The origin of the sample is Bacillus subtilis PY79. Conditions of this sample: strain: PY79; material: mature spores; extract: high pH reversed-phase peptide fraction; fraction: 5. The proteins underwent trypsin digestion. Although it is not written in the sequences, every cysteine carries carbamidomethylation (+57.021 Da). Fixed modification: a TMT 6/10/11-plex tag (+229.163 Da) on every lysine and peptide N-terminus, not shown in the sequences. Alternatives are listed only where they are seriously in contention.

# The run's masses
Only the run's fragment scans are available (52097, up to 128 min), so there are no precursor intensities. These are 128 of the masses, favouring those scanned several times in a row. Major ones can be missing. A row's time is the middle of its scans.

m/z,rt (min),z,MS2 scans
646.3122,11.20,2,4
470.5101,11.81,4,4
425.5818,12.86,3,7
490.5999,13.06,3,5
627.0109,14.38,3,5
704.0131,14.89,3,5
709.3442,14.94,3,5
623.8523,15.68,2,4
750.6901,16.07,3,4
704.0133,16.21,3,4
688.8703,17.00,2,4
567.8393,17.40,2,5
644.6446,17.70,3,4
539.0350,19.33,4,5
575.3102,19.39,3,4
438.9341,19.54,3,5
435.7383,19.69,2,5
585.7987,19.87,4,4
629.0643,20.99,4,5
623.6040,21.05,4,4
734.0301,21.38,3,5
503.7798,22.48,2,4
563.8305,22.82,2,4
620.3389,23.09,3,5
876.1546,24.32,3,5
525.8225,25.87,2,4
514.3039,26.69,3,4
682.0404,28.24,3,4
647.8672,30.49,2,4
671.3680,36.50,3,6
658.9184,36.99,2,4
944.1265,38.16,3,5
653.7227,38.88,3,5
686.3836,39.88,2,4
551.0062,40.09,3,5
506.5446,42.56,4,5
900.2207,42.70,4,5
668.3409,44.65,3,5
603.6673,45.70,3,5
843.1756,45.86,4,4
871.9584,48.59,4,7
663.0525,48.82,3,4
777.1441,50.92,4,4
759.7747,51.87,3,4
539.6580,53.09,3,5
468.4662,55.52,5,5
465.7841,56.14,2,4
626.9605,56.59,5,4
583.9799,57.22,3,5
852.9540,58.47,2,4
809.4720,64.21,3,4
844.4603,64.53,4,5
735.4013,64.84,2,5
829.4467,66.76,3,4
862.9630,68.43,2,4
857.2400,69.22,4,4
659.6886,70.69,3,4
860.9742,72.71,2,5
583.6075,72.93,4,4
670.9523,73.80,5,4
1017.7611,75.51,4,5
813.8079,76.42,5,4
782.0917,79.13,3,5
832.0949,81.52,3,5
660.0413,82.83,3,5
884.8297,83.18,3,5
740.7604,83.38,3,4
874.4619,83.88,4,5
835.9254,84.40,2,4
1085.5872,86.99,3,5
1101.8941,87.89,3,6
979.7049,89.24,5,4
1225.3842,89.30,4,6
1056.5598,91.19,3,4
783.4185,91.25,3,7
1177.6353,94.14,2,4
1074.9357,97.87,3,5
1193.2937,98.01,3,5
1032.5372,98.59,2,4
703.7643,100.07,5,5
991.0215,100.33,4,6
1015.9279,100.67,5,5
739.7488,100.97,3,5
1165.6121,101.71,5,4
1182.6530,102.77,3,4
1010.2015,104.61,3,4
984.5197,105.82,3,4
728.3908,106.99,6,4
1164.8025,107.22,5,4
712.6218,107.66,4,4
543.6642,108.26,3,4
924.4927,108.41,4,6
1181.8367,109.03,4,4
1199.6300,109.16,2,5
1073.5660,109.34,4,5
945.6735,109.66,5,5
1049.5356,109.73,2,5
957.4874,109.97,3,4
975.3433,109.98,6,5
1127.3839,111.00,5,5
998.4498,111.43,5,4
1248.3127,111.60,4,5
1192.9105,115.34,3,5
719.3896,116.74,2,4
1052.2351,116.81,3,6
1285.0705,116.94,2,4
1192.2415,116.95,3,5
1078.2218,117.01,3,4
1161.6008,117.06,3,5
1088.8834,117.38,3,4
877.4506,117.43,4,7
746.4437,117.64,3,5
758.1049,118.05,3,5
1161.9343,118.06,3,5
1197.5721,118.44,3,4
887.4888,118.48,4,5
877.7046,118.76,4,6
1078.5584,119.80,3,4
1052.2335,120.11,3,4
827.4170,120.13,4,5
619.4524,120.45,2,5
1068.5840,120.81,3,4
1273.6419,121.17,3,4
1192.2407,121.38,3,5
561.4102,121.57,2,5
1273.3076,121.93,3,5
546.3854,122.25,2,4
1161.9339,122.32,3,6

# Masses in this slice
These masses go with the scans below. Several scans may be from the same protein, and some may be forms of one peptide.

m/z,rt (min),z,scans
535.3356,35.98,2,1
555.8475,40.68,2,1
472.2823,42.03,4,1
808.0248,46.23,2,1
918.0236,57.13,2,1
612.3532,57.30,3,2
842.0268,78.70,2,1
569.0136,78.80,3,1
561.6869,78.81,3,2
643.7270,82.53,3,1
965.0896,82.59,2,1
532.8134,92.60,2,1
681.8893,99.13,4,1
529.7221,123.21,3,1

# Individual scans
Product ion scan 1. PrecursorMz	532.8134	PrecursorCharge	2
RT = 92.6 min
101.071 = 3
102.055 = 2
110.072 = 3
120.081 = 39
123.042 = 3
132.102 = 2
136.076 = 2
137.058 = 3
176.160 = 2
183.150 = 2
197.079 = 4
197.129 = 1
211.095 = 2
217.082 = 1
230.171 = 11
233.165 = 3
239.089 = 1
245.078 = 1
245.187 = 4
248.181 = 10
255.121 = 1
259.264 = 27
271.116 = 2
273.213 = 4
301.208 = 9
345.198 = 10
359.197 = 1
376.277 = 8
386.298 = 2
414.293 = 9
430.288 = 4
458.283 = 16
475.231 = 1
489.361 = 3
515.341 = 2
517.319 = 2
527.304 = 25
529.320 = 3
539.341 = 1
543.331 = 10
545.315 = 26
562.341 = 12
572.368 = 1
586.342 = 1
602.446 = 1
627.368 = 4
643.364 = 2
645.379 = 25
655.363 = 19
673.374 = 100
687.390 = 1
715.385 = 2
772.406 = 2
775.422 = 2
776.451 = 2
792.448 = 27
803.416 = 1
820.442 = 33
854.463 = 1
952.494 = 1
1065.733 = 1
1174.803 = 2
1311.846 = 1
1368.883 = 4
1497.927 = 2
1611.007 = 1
ID: DLSQFIL
Match confidence: 99%
Alternatives: nothing close
Interpreted peaks:
101.07 → imm. Q
120.08 → imm. F
132.10 → y1
230.17 → cleaved tag
245.19 → y2
345.20 → b1
430.29 → a2
458.28 → b2
517.32 → a3
527.30 → b3-18
545.32 → b3
645.38 → a4
655.36 → b4-18
673.37 → b4
792.45 → a5
803.42 → b5-17
820.44 → b5

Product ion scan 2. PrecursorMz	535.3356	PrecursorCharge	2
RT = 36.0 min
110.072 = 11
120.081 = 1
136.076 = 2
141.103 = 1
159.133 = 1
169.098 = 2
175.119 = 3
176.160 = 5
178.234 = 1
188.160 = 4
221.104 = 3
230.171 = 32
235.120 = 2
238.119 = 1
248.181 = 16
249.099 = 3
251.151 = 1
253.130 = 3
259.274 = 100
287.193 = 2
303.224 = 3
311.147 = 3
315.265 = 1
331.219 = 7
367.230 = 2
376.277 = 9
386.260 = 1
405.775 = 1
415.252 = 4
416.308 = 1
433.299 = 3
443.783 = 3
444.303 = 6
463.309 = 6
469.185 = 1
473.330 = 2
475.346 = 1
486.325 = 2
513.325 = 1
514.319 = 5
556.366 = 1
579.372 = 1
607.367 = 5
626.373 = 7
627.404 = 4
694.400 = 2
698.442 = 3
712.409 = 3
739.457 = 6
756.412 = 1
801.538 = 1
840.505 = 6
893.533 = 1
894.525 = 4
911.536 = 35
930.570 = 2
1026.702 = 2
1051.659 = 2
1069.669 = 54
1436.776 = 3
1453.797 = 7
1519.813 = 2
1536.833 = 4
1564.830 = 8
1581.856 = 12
ID: no confident match

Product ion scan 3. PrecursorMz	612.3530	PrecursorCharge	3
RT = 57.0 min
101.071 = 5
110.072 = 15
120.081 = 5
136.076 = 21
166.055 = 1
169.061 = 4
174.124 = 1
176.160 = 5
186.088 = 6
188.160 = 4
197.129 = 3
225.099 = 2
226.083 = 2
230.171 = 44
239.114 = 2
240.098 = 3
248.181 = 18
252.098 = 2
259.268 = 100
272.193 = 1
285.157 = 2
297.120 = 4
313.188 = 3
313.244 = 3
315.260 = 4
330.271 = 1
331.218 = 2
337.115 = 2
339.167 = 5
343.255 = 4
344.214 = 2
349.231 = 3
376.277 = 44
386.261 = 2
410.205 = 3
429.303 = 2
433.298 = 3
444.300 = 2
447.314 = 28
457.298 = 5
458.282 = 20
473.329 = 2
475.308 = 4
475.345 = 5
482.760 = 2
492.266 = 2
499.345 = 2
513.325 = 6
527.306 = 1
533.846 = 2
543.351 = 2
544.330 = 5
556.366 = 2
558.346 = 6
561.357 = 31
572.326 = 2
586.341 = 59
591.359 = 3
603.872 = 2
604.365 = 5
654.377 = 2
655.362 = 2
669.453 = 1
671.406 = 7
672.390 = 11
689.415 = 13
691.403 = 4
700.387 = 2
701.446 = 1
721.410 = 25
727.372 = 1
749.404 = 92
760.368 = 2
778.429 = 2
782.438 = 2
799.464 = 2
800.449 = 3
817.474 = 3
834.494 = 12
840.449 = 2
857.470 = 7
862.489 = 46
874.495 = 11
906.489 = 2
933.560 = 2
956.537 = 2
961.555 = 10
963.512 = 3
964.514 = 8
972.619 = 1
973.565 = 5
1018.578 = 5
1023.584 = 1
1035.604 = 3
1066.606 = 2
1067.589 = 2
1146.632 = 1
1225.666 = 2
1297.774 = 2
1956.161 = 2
ID: LDQYIVGQQNAK
Match confidence: 99%
Alternatives: nothing close
Interpreted peaks:
101.07 → imm. Q
136.08 → imm. Y
186.09 → GQ internal
230.17 → cleaved tag
285.16 → VGQ internal
315.26 → a1
343.26 → b1
376.28 → y1
429.30 → y2-18
447.31 → y2
458.28 → b2
544.33 → y3-17
558.35 → a3
561.36 → y3
586.34 → b3
671.41 → y4-18
672.39 → y4-17
689.42 → y4
721.41 → a4
749.40 → b4
800.45 → y5-17
817.47 → y5
834.49 → a5
857.47 → y6-17
862.49 → b5
874.50 → y6
933.56 → a6
956.54 → y7-17
961.56 → b6
973.57 → y7
1018.58 → b7
1146.63 → b8

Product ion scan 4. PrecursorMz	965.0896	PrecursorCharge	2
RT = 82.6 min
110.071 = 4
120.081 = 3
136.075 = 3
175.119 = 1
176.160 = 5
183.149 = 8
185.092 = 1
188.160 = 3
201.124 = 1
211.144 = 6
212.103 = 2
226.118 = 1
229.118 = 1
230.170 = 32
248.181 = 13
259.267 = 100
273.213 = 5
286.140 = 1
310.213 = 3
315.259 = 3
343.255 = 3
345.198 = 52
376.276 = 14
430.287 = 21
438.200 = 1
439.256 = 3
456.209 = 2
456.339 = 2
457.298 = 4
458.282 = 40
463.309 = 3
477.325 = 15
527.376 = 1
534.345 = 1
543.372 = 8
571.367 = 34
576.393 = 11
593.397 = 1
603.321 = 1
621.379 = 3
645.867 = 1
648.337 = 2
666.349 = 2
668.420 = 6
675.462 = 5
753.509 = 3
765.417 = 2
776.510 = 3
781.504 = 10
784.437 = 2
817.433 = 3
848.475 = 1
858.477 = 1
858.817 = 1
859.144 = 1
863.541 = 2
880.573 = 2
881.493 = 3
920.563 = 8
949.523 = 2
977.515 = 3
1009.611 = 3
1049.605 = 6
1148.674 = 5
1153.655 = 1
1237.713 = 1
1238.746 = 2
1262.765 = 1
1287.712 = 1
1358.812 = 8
ID: DILPIVEGSTVVTK
Match confidence: 99%
Alternatives: nothing close
Interpreted peaks:
183.15 → LP-28 internal
201.12 → TV internal
211.14 → LP internal
229.12 → VE internal
230.17 → cleaved tag
286.14 → VEG internal
310.21 → PIV internal
345.20 → b1
376.28 → y1
430.29 → a2
439.26 → PIVE internal
458.28 → b2
477.33 → y2
543.37 → a3
571.37 → b3
576.39 → y3
668.42 → b4
675.46 → y4
753.51 → a5
776.51 → y5
781.50 → b5
863.54 → y6
880.57 → b6
920.56 → y7
1009.61 → b7
1049.61 → y8
1148.67 → y9
1358.81 → y11

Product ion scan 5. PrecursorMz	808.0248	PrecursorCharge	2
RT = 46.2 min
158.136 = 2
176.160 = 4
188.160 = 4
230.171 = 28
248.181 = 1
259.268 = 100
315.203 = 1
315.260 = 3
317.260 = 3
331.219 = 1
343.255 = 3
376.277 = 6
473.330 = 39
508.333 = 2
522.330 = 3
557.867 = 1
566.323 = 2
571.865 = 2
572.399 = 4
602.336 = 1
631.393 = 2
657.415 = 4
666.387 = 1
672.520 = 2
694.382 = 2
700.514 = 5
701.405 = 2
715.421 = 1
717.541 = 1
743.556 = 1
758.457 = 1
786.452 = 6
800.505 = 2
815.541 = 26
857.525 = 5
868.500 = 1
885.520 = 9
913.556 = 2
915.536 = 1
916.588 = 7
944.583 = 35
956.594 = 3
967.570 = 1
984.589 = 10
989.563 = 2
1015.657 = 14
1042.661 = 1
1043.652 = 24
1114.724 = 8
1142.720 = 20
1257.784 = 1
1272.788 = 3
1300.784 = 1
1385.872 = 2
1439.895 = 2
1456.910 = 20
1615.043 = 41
ID: LKDEVVPK
Match confidence: 99%
Alternatives: nothing close
Interpreted peaks:
230.17 → cleaved tag
315.26 → a1
343.26 → b1
376.28 → y1
473.33 → y2
522.33 → b5(2+)
571.87 → b6(2+)
572.40 → y3
602.34 → KDE internal
672.52 → a2
700.51 → b2
701.41 → KDEV internal
800.51 → y5
815.54 → b3
915.54 → y6
916.59 → a4
944.58 → b4
1015.66 → a5
1043.65 → b5
1114.72 → a6
1142.72 → b6
1272.79 → y7
1615.04 → p

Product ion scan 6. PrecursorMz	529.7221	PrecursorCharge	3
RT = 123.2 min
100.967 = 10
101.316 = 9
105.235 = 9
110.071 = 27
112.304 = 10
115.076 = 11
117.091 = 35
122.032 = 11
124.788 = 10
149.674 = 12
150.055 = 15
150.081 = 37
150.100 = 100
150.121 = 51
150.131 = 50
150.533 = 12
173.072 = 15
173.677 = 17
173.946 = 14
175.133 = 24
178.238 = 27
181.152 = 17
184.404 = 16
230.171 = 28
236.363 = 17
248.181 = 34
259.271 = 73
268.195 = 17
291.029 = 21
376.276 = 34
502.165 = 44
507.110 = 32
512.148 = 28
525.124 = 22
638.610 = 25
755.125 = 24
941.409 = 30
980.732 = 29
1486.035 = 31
ID: no reliable match

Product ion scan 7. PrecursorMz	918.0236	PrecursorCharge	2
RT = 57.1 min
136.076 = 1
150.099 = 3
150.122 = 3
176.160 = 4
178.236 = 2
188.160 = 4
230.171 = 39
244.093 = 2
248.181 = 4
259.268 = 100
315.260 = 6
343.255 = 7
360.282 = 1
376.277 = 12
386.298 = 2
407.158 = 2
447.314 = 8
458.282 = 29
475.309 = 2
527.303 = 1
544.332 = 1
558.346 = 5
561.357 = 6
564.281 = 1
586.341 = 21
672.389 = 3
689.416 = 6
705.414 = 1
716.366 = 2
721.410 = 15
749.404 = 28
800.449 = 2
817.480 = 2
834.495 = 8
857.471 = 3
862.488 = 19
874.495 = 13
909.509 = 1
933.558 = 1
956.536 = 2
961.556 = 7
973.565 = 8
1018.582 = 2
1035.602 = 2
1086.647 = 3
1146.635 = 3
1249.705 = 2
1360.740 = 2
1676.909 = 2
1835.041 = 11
The same neutral mass as scan 3, at another charge and at about the same time. Shared peaks include scan 3's b8, y1, y2, y3, y4, y5, y6 and y7.
ID: LDQYIVGQQNAK
Match confidence: 99%
Alternatives: nothing close
Interpreted peaks:
136.08 → imm. Y
230.17 → cleaved tag
244.09 → DQ internal
315.26 → a1
343.26 → b1
376.28 → y1
407.16 → DQY internal
447.31 → y2
458.28 → b2
544.33 → y3-17
558.35 → a3
561.36 → y3
586.34 → b3
672.39 → y4-17
689.42 → y4
721.41 → a4
749.40 → b4
800.45 → y5-17
817.48 → y5
834.50 → a5
857.47 → y6-17
862.49 → b5
874.50 → y6
909.51 → p-17(2+)
933.56 → a6
956.54 → y7-17
961.56 → b6
973.57 → y7
1018.58 → b7
1086.65 → y8
1146.64 → b8
1249.71 → y9
1360.74 → y10-17
1835.04 → p

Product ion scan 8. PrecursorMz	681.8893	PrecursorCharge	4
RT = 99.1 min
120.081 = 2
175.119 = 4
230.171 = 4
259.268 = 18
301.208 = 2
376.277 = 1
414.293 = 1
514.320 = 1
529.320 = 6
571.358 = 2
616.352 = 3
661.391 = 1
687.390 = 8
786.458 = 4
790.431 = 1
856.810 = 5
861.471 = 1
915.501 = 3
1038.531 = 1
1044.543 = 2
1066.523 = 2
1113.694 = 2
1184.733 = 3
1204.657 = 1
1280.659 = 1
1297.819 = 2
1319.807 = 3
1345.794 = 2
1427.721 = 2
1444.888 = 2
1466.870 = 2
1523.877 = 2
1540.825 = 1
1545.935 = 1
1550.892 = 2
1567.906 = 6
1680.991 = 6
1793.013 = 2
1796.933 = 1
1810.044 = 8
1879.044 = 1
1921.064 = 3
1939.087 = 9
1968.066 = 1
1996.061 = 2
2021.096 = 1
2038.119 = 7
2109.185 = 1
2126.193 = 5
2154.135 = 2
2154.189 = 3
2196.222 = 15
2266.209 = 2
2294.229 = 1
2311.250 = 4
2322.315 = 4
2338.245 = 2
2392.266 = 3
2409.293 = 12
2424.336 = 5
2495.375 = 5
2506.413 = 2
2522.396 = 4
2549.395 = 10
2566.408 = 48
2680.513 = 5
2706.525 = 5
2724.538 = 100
ID: not identified

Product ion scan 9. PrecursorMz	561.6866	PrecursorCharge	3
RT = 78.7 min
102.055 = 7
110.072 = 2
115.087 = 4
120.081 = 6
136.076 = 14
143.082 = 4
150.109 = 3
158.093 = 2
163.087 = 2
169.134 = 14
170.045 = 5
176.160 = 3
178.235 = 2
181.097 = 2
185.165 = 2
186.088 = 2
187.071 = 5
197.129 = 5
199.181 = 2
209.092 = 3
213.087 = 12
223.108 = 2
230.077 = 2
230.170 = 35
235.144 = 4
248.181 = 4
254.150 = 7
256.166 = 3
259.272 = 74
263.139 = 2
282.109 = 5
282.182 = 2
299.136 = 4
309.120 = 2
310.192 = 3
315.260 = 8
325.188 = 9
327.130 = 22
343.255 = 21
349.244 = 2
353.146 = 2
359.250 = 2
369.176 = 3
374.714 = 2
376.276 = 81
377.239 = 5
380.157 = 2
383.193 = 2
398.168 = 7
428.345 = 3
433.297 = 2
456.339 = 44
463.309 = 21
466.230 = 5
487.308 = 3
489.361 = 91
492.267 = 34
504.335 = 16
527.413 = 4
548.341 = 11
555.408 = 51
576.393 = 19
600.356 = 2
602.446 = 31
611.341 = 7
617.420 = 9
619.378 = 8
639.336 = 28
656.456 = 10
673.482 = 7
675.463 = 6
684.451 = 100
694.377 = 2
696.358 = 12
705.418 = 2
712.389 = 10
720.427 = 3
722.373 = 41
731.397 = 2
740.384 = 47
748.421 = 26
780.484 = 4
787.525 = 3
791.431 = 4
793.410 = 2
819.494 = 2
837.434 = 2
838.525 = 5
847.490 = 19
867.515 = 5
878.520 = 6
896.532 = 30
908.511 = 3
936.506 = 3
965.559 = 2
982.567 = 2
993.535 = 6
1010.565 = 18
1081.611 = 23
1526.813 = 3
ID: ILVEPDNALLK
Match confidence: 99%
Alternatives: nothing close
Interpreted peaks:
102.06 → imm. E
158.09 → NA-28 internal
186.09 → NA internal
213.09 → PD internal
230.08 → DN internal
230.17 → cleaved tag
315.26 → a1
327.13 → PDN internal
343.26 → b1
359.25 → y1-17
376.28 → y1
398.17 → PDNA internal
428.35 → a2
456.34 → b2
489.36 → y2
527.41 → a3
555.41 → b3
602.45 → y3
656.46 → y4-17
673.48 → y4
684.45 → b4
787.53 → y5
878.52 → b6-18
896.53 → b6
1010.57 → b7
1081.61 → b8

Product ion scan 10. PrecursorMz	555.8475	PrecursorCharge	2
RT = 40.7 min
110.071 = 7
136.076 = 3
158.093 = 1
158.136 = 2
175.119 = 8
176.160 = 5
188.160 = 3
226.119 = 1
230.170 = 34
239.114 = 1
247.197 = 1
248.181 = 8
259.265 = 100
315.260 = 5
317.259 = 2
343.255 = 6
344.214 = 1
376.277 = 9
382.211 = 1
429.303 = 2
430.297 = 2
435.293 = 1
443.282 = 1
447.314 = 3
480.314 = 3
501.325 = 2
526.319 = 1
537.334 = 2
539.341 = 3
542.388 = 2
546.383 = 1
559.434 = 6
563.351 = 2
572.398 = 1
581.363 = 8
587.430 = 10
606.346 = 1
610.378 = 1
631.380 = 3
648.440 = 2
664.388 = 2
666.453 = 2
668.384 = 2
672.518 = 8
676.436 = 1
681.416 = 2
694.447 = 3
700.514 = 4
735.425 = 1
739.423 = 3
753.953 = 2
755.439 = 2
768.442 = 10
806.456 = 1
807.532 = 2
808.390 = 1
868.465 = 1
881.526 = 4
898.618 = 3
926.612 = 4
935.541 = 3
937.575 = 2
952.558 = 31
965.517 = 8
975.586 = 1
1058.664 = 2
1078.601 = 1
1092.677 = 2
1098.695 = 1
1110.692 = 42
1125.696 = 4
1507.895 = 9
ID: LHTILER
Match confidence: 90%
Alternatives: nothing close
Interpreted peaks:
110.07 → imm. H
158.09 → y1-17
175.12 → y1
230.17 → cleaved tag
315.26 → a1
343.26 → b1
480.31 → b2
563.35 → b3-18
581.36 → b3
631.38 → y5
666.45 → a4
676.44 → b4-18
694.45 → b4
768.44 → y6
807.53 → b5
1110.69 → p
Probably co-isolated: KIPEAEYK (3+), giving y1 376.28, y2 539.34, y3 668.38, b2 700.51, y4 739.42, y5 868.47, b4 926.61, y6 965.52, y7 1078.60

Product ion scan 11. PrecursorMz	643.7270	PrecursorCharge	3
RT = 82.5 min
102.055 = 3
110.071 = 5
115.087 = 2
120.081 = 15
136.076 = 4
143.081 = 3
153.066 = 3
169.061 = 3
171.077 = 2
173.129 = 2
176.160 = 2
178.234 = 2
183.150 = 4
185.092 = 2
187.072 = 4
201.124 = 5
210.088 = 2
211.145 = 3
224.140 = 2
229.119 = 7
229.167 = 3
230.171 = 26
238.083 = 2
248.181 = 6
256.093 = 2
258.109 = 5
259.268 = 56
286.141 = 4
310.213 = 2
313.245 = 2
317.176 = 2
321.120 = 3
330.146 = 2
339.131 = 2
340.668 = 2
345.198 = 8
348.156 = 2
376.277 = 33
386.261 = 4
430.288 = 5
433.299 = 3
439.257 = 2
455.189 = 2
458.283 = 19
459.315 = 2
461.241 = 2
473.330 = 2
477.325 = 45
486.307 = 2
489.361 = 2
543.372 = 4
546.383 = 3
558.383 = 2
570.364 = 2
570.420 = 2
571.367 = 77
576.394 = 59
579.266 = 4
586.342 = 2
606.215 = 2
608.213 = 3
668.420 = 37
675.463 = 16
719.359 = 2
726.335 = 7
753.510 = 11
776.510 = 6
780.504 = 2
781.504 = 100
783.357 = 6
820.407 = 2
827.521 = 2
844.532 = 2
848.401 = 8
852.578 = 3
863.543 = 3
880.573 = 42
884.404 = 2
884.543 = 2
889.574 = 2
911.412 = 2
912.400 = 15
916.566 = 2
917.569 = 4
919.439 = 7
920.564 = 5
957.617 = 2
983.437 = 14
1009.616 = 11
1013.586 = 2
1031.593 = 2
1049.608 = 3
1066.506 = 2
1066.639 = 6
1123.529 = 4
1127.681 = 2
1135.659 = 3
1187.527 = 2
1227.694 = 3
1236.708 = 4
The same neutral mass as scan 4, in a different charge state and at about the same time. The peaks in common include that scan's y1, y2, y3, y4, y5, y6, y7 and y8.
ID: DILPIVEGSTVVTK
Match confidence: 99%
Alternatives: nothing close
Interpreted peaks:
102.06 → imm. E
169.06 → EG-18 internal
173.13 → TV-28 internal
183.15 → LP-28 internal
187.07 → EG internal
201.12 → TV internal
211.15 → LP internal
229.12 → VE internal
230.17 → cleaved tag
286.14 → VEG internal
310.21 → PIV internal
345.20 → b1
376.28 → y1
430.29 → a2
439.26 → PIVE internal
458.28 → b2
459.32 → y2-18
477.33 → y2
543.37 → a3
558.38 → y3-18
571.37 → b3
576.39 → y3
668.42 → b4
675.46 → y4
753.51 → a5
776.51 → y5
781.50 → b5
852.58 → a6
863.54 → y6
880.57 → b6
920.56 → y7
1009.62 → b7
1031.59 → y8-18
1049.61 → y8
1066.64 → b8
1135.66 → b9-18
1236.71 → b10-18

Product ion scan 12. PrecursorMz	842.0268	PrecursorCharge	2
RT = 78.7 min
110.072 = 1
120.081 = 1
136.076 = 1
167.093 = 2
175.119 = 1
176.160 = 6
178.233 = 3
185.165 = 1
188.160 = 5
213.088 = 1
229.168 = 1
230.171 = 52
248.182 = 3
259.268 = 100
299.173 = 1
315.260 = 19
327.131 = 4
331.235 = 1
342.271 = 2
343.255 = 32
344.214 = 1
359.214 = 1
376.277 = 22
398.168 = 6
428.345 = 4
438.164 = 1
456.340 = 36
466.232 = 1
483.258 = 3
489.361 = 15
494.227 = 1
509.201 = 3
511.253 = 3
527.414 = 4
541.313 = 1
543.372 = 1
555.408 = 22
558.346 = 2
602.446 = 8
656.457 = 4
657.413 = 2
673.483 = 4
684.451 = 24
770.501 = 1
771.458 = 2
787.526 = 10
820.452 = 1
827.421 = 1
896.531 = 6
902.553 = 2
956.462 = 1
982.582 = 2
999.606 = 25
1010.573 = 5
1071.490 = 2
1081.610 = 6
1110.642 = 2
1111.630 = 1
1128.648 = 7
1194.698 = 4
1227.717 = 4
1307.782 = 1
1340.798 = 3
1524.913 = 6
The same neutral mass as scan 9, at another charge and at about the same time. The peaks in common include that scan's b6, b7, b8, y1, y2, y3, y4 and y5.
ID: ILVEPDNALLK
Match confidence: 99%
Alternatives: nothing close
Interpreted peaks:
213.09 → PD internal
230.17 → cleaved tag
299.17 → NAL internal
315.26 → a1
327.13 → PDN internal
343.26 → b1
376.28 → y1
398.17 → PDNA internal
428.35 → a2
456.34 → b2
489.36 → y2
511.25 → PDNAL internal
527.41 → a3
555.41 → b3
602.45 → y3
656.46 → y4-17
673.48 → y4
684.45 → b4
770.50 → y5-17
787.53 → y5
896.53 → b6
902.55 → y6
982.58 → y7-17
999.61 → y7
1010.57 → b7
1081.61 → b8
1110.64 → y8-18
1111.63 → y8-17
1128.65 → y8
1194.70 → b9
1227.72 → y9
1307.78 → b10
1340.80 → y10

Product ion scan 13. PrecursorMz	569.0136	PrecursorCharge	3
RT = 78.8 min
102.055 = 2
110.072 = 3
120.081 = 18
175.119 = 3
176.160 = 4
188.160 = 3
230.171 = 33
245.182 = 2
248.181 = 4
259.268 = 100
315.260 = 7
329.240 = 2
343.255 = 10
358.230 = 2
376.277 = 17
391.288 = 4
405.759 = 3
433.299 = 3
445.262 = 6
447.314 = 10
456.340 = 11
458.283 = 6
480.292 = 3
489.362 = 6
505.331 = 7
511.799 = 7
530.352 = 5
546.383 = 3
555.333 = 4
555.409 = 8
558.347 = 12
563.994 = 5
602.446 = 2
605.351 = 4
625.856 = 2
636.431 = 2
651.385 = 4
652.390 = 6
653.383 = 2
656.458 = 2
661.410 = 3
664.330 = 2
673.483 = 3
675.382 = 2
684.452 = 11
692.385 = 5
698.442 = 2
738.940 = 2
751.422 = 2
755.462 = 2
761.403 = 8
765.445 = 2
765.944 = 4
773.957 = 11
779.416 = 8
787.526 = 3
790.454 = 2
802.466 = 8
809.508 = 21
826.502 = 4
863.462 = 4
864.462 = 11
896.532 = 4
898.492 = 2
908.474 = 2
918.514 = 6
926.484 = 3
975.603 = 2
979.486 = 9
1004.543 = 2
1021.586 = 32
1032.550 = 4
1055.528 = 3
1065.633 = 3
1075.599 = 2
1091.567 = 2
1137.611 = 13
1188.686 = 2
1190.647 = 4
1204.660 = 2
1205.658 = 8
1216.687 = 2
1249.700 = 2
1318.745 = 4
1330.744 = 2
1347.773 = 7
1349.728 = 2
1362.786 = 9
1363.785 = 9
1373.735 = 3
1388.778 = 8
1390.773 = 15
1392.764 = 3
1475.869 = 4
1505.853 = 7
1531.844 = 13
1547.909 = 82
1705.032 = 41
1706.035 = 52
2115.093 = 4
Relative to scan 12, the neutral mass is about 21.98 Da heavier. The peaks in common include that scan's b2, b3, b4, y1, y2, y3, y4 and y5. Shifted by that mass: that scan's b6 to 918.51, b7 to 1032.55, b9 to 1216.69, y7 to 1021.59, y9 to 1249.70.
ID: ILVEPDNALLK with a sodium ion in place of a proton (+21.982 Da) (unlocalised)
Match confidence: 90%
Alternatives: nothing close
Interpreted peaks:
102.06 → imm. E
230.17 → cleaved tag
245.18 → y2(2+)
315.26 → a1
343.26 → b1
376.28 → y1
456.34 → b2
489.36 → y2
555.41 → b3
602.45 → y3
656.46 → y4-17
673.48 → y4
684.45 → b4
787.53 → y5
918.51 → b6
1021.59 → y7
1032.55 → b7
1188.69 → a9
1216.69 → b9
1249.70 → y9
1362.79 → y10
1363.79 → y10 M+1
1705.03 → p
1706.04 → p M+1

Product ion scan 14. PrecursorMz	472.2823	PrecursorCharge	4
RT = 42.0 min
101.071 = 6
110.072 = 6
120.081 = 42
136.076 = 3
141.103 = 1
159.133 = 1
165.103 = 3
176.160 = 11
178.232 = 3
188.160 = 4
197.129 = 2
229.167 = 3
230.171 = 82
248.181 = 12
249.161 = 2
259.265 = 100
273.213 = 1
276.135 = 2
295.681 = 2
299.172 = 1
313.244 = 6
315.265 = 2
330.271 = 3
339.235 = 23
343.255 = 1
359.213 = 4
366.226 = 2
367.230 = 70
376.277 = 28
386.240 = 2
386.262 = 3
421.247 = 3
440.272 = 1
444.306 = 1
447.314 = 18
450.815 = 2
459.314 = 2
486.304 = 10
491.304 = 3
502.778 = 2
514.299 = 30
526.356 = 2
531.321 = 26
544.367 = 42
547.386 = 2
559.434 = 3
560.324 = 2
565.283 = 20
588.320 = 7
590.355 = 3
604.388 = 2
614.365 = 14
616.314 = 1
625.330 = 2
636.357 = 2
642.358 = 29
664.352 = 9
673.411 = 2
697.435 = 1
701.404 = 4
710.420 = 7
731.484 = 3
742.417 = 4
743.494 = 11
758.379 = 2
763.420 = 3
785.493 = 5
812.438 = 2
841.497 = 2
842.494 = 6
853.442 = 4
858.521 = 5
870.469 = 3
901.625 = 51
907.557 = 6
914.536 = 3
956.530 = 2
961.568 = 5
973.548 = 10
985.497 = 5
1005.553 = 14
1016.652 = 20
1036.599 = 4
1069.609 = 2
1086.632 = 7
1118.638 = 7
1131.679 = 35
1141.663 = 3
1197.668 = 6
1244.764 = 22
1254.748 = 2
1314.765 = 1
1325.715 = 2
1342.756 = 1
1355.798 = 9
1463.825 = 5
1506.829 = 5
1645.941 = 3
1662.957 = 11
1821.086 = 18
ID: HFQLDDKPAK
Match confidence: 99%
Alternatives: nothing close
Interpreted peaks:
101.07 → imm. Q
110.07 → imm. H
120.08 → imm. F
230.17 → cleaved tag
276.14 → FQ internal
339.24 → a1
367.23 → b1
376.28 → y1
447.31 → y2
486.30 → a2
514.30 → b2
526.36 → y3-18
544.37 → y3
588.32 → DDK internal
614.37 → a3
625.33 → b3-17
642.36 → b3
701.40 → LDDK internal
853.44 → b5-17
870.47 → b5
901.63 → y4
985.50 → b6
1016.65 → y5
1131.68 → y6
1244.76 → y7
1314.77 → a7
1342.76 → b7
1355.80 → y8-17

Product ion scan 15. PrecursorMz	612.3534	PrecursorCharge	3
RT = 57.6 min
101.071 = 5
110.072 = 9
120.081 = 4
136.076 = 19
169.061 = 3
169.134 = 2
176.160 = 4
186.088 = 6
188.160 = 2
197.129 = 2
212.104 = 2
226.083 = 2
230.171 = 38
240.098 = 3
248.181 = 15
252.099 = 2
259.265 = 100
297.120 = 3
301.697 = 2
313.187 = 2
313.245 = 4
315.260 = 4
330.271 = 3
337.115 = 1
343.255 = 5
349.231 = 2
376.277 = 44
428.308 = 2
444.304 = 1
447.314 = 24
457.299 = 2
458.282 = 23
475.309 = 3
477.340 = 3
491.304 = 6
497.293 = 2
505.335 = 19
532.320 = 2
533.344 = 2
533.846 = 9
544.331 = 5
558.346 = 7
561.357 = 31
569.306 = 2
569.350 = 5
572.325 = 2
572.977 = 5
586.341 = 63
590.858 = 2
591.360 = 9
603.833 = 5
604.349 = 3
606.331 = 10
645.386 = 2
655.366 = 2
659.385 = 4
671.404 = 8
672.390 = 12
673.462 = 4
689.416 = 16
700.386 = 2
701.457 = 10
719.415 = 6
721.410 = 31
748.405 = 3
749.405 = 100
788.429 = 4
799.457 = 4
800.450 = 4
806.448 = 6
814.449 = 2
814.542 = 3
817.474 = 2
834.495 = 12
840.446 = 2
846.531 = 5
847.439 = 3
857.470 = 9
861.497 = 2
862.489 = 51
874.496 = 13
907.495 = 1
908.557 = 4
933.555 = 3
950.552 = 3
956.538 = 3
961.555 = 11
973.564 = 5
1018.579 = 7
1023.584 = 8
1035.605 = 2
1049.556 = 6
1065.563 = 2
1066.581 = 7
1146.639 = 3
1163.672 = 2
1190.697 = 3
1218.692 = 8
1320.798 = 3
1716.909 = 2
The same precursor as scan 3. Shared peaks include scan 3's b8, y1, y2, y3, y4, y5, y6 and y7.
ID: LDQYIVGQQNAK
Match confidence: 99%
Alternatives: nothing close
Interpreted peaks:
101.07 → imm. Q
136.08 → imm. Y
186.09 → GQ internal
230.17 → cleaved tag
315.26 → a1
343.26 → b1
376.28 → y1
447.31 → y2
458.28 → b2
544.33 → y3-17
558.35 → a3
561.36 → y3
586.34 → b3
671.40 → y4-18
672.39 → y4-17
689.42 → y4
721.41 → a4
749.41 → b4
800.45 → y5-17
817.47 → y5
834.50 → a5
857.47 → y6-17
862.49 → b5
874.50 → y6
956.54 → y7-17
961.56 → b6
973.56 → y7
1018.58 → b7
1146.64 → b8

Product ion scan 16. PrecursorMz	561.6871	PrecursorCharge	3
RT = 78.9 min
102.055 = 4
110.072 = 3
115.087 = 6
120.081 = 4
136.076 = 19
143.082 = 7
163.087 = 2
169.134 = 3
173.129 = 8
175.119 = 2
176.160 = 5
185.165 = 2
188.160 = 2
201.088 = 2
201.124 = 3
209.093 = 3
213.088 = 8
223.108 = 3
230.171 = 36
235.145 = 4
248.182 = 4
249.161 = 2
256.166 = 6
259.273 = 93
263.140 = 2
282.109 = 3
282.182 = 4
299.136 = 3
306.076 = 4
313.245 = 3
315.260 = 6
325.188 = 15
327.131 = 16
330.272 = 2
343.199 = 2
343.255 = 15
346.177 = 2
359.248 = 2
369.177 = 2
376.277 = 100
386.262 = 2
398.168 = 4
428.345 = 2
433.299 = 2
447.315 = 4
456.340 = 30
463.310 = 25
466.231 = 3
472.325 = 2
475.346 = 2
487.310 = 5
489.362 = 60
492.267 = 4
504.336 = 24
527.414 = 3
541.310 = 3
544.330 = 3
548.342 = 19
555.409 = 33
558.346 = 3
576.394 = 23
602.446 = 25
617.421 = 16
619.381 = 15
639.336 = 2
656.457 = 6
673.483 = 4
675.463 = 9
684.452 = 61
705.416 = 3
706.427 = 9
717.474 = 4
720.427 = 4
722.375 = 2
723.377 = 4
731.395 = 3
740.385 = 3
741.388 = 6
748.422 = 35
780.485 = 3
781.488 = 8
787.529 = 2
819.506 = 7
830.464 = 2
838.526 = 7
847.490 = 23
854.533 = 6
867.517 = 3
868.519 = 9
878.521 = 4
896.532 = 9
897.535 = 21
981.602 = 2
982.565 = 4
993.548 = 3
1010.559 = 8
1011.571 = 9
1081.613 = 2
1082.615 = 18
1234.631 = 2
Same neutral mass as scan 12, in a different charge state and at about the same time. Recurring here: scan 12's b4, b6, b8, y1, y2, y3, y4 and y5.
ID: ILVEPDNALLK
Match confidence: 99%
Alternatives: nothing close
Interpreted peaks:
102.06 → imm. E
230.17 → cleaved tag
315.26 → a1
327.13 → PDN internal
343.26 → b1
359.25 → y1-17
376.28 → y1
398.17 → PDNA internal
428.35 → a2
456.34 → b2
489.36 → y2
527.41 → a3
555.41 → b3
602.45 → y3
656.46 → y4-17
673.48 → y4
684.45 → b4
787.53 → y5
878.52 → b6-18
896.53 → b6
981.60 → y7-18
993.55 → b7-17
1081.61 → b8

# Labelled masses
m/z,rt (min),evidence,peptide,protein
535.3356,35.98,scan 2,unknown,-
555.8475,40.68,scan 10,LHTILER,clpY
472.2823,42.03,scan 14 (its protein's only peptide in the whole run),HFQLDDKPAK,yfjP (rests on one peptide)
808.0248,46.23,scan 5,LKDEVVPK,clpY
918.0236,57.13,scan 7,LDQYIVGQQNAK,clpY
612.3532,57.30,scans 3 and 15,LDQYIVGQQNAK,clpY
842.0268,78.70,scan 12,ILVEPDNALLK,clpY
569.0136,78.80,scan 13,"ILVEPDNALLK and a sodium ion in place of a proton (+21.982 Da), position not fixed by the fragments",clpY
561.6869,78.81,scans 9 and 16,ILVEPDNALLK,clpY
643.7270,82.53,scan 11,DILPIVEGSTVVTK,clpY
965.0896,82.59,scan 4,DILPIVEGSTVVTK,clpY
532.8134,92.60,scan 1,DLSQFIL,clpY
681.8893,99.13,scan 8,unknown,-
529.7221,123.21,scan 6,unknown,-

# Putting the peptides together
- Scans 1, 3, 4, 5, 7, 9, 10, 11, 12, 13, 15 and 16: 6 peptides of ATP-dependent protease ATPase subunit ClpY (clpY, P39778). These scans cover residues 15-26, 46-53, 304-317, 367-377, 419-425 and 461-467 of its 467 residues.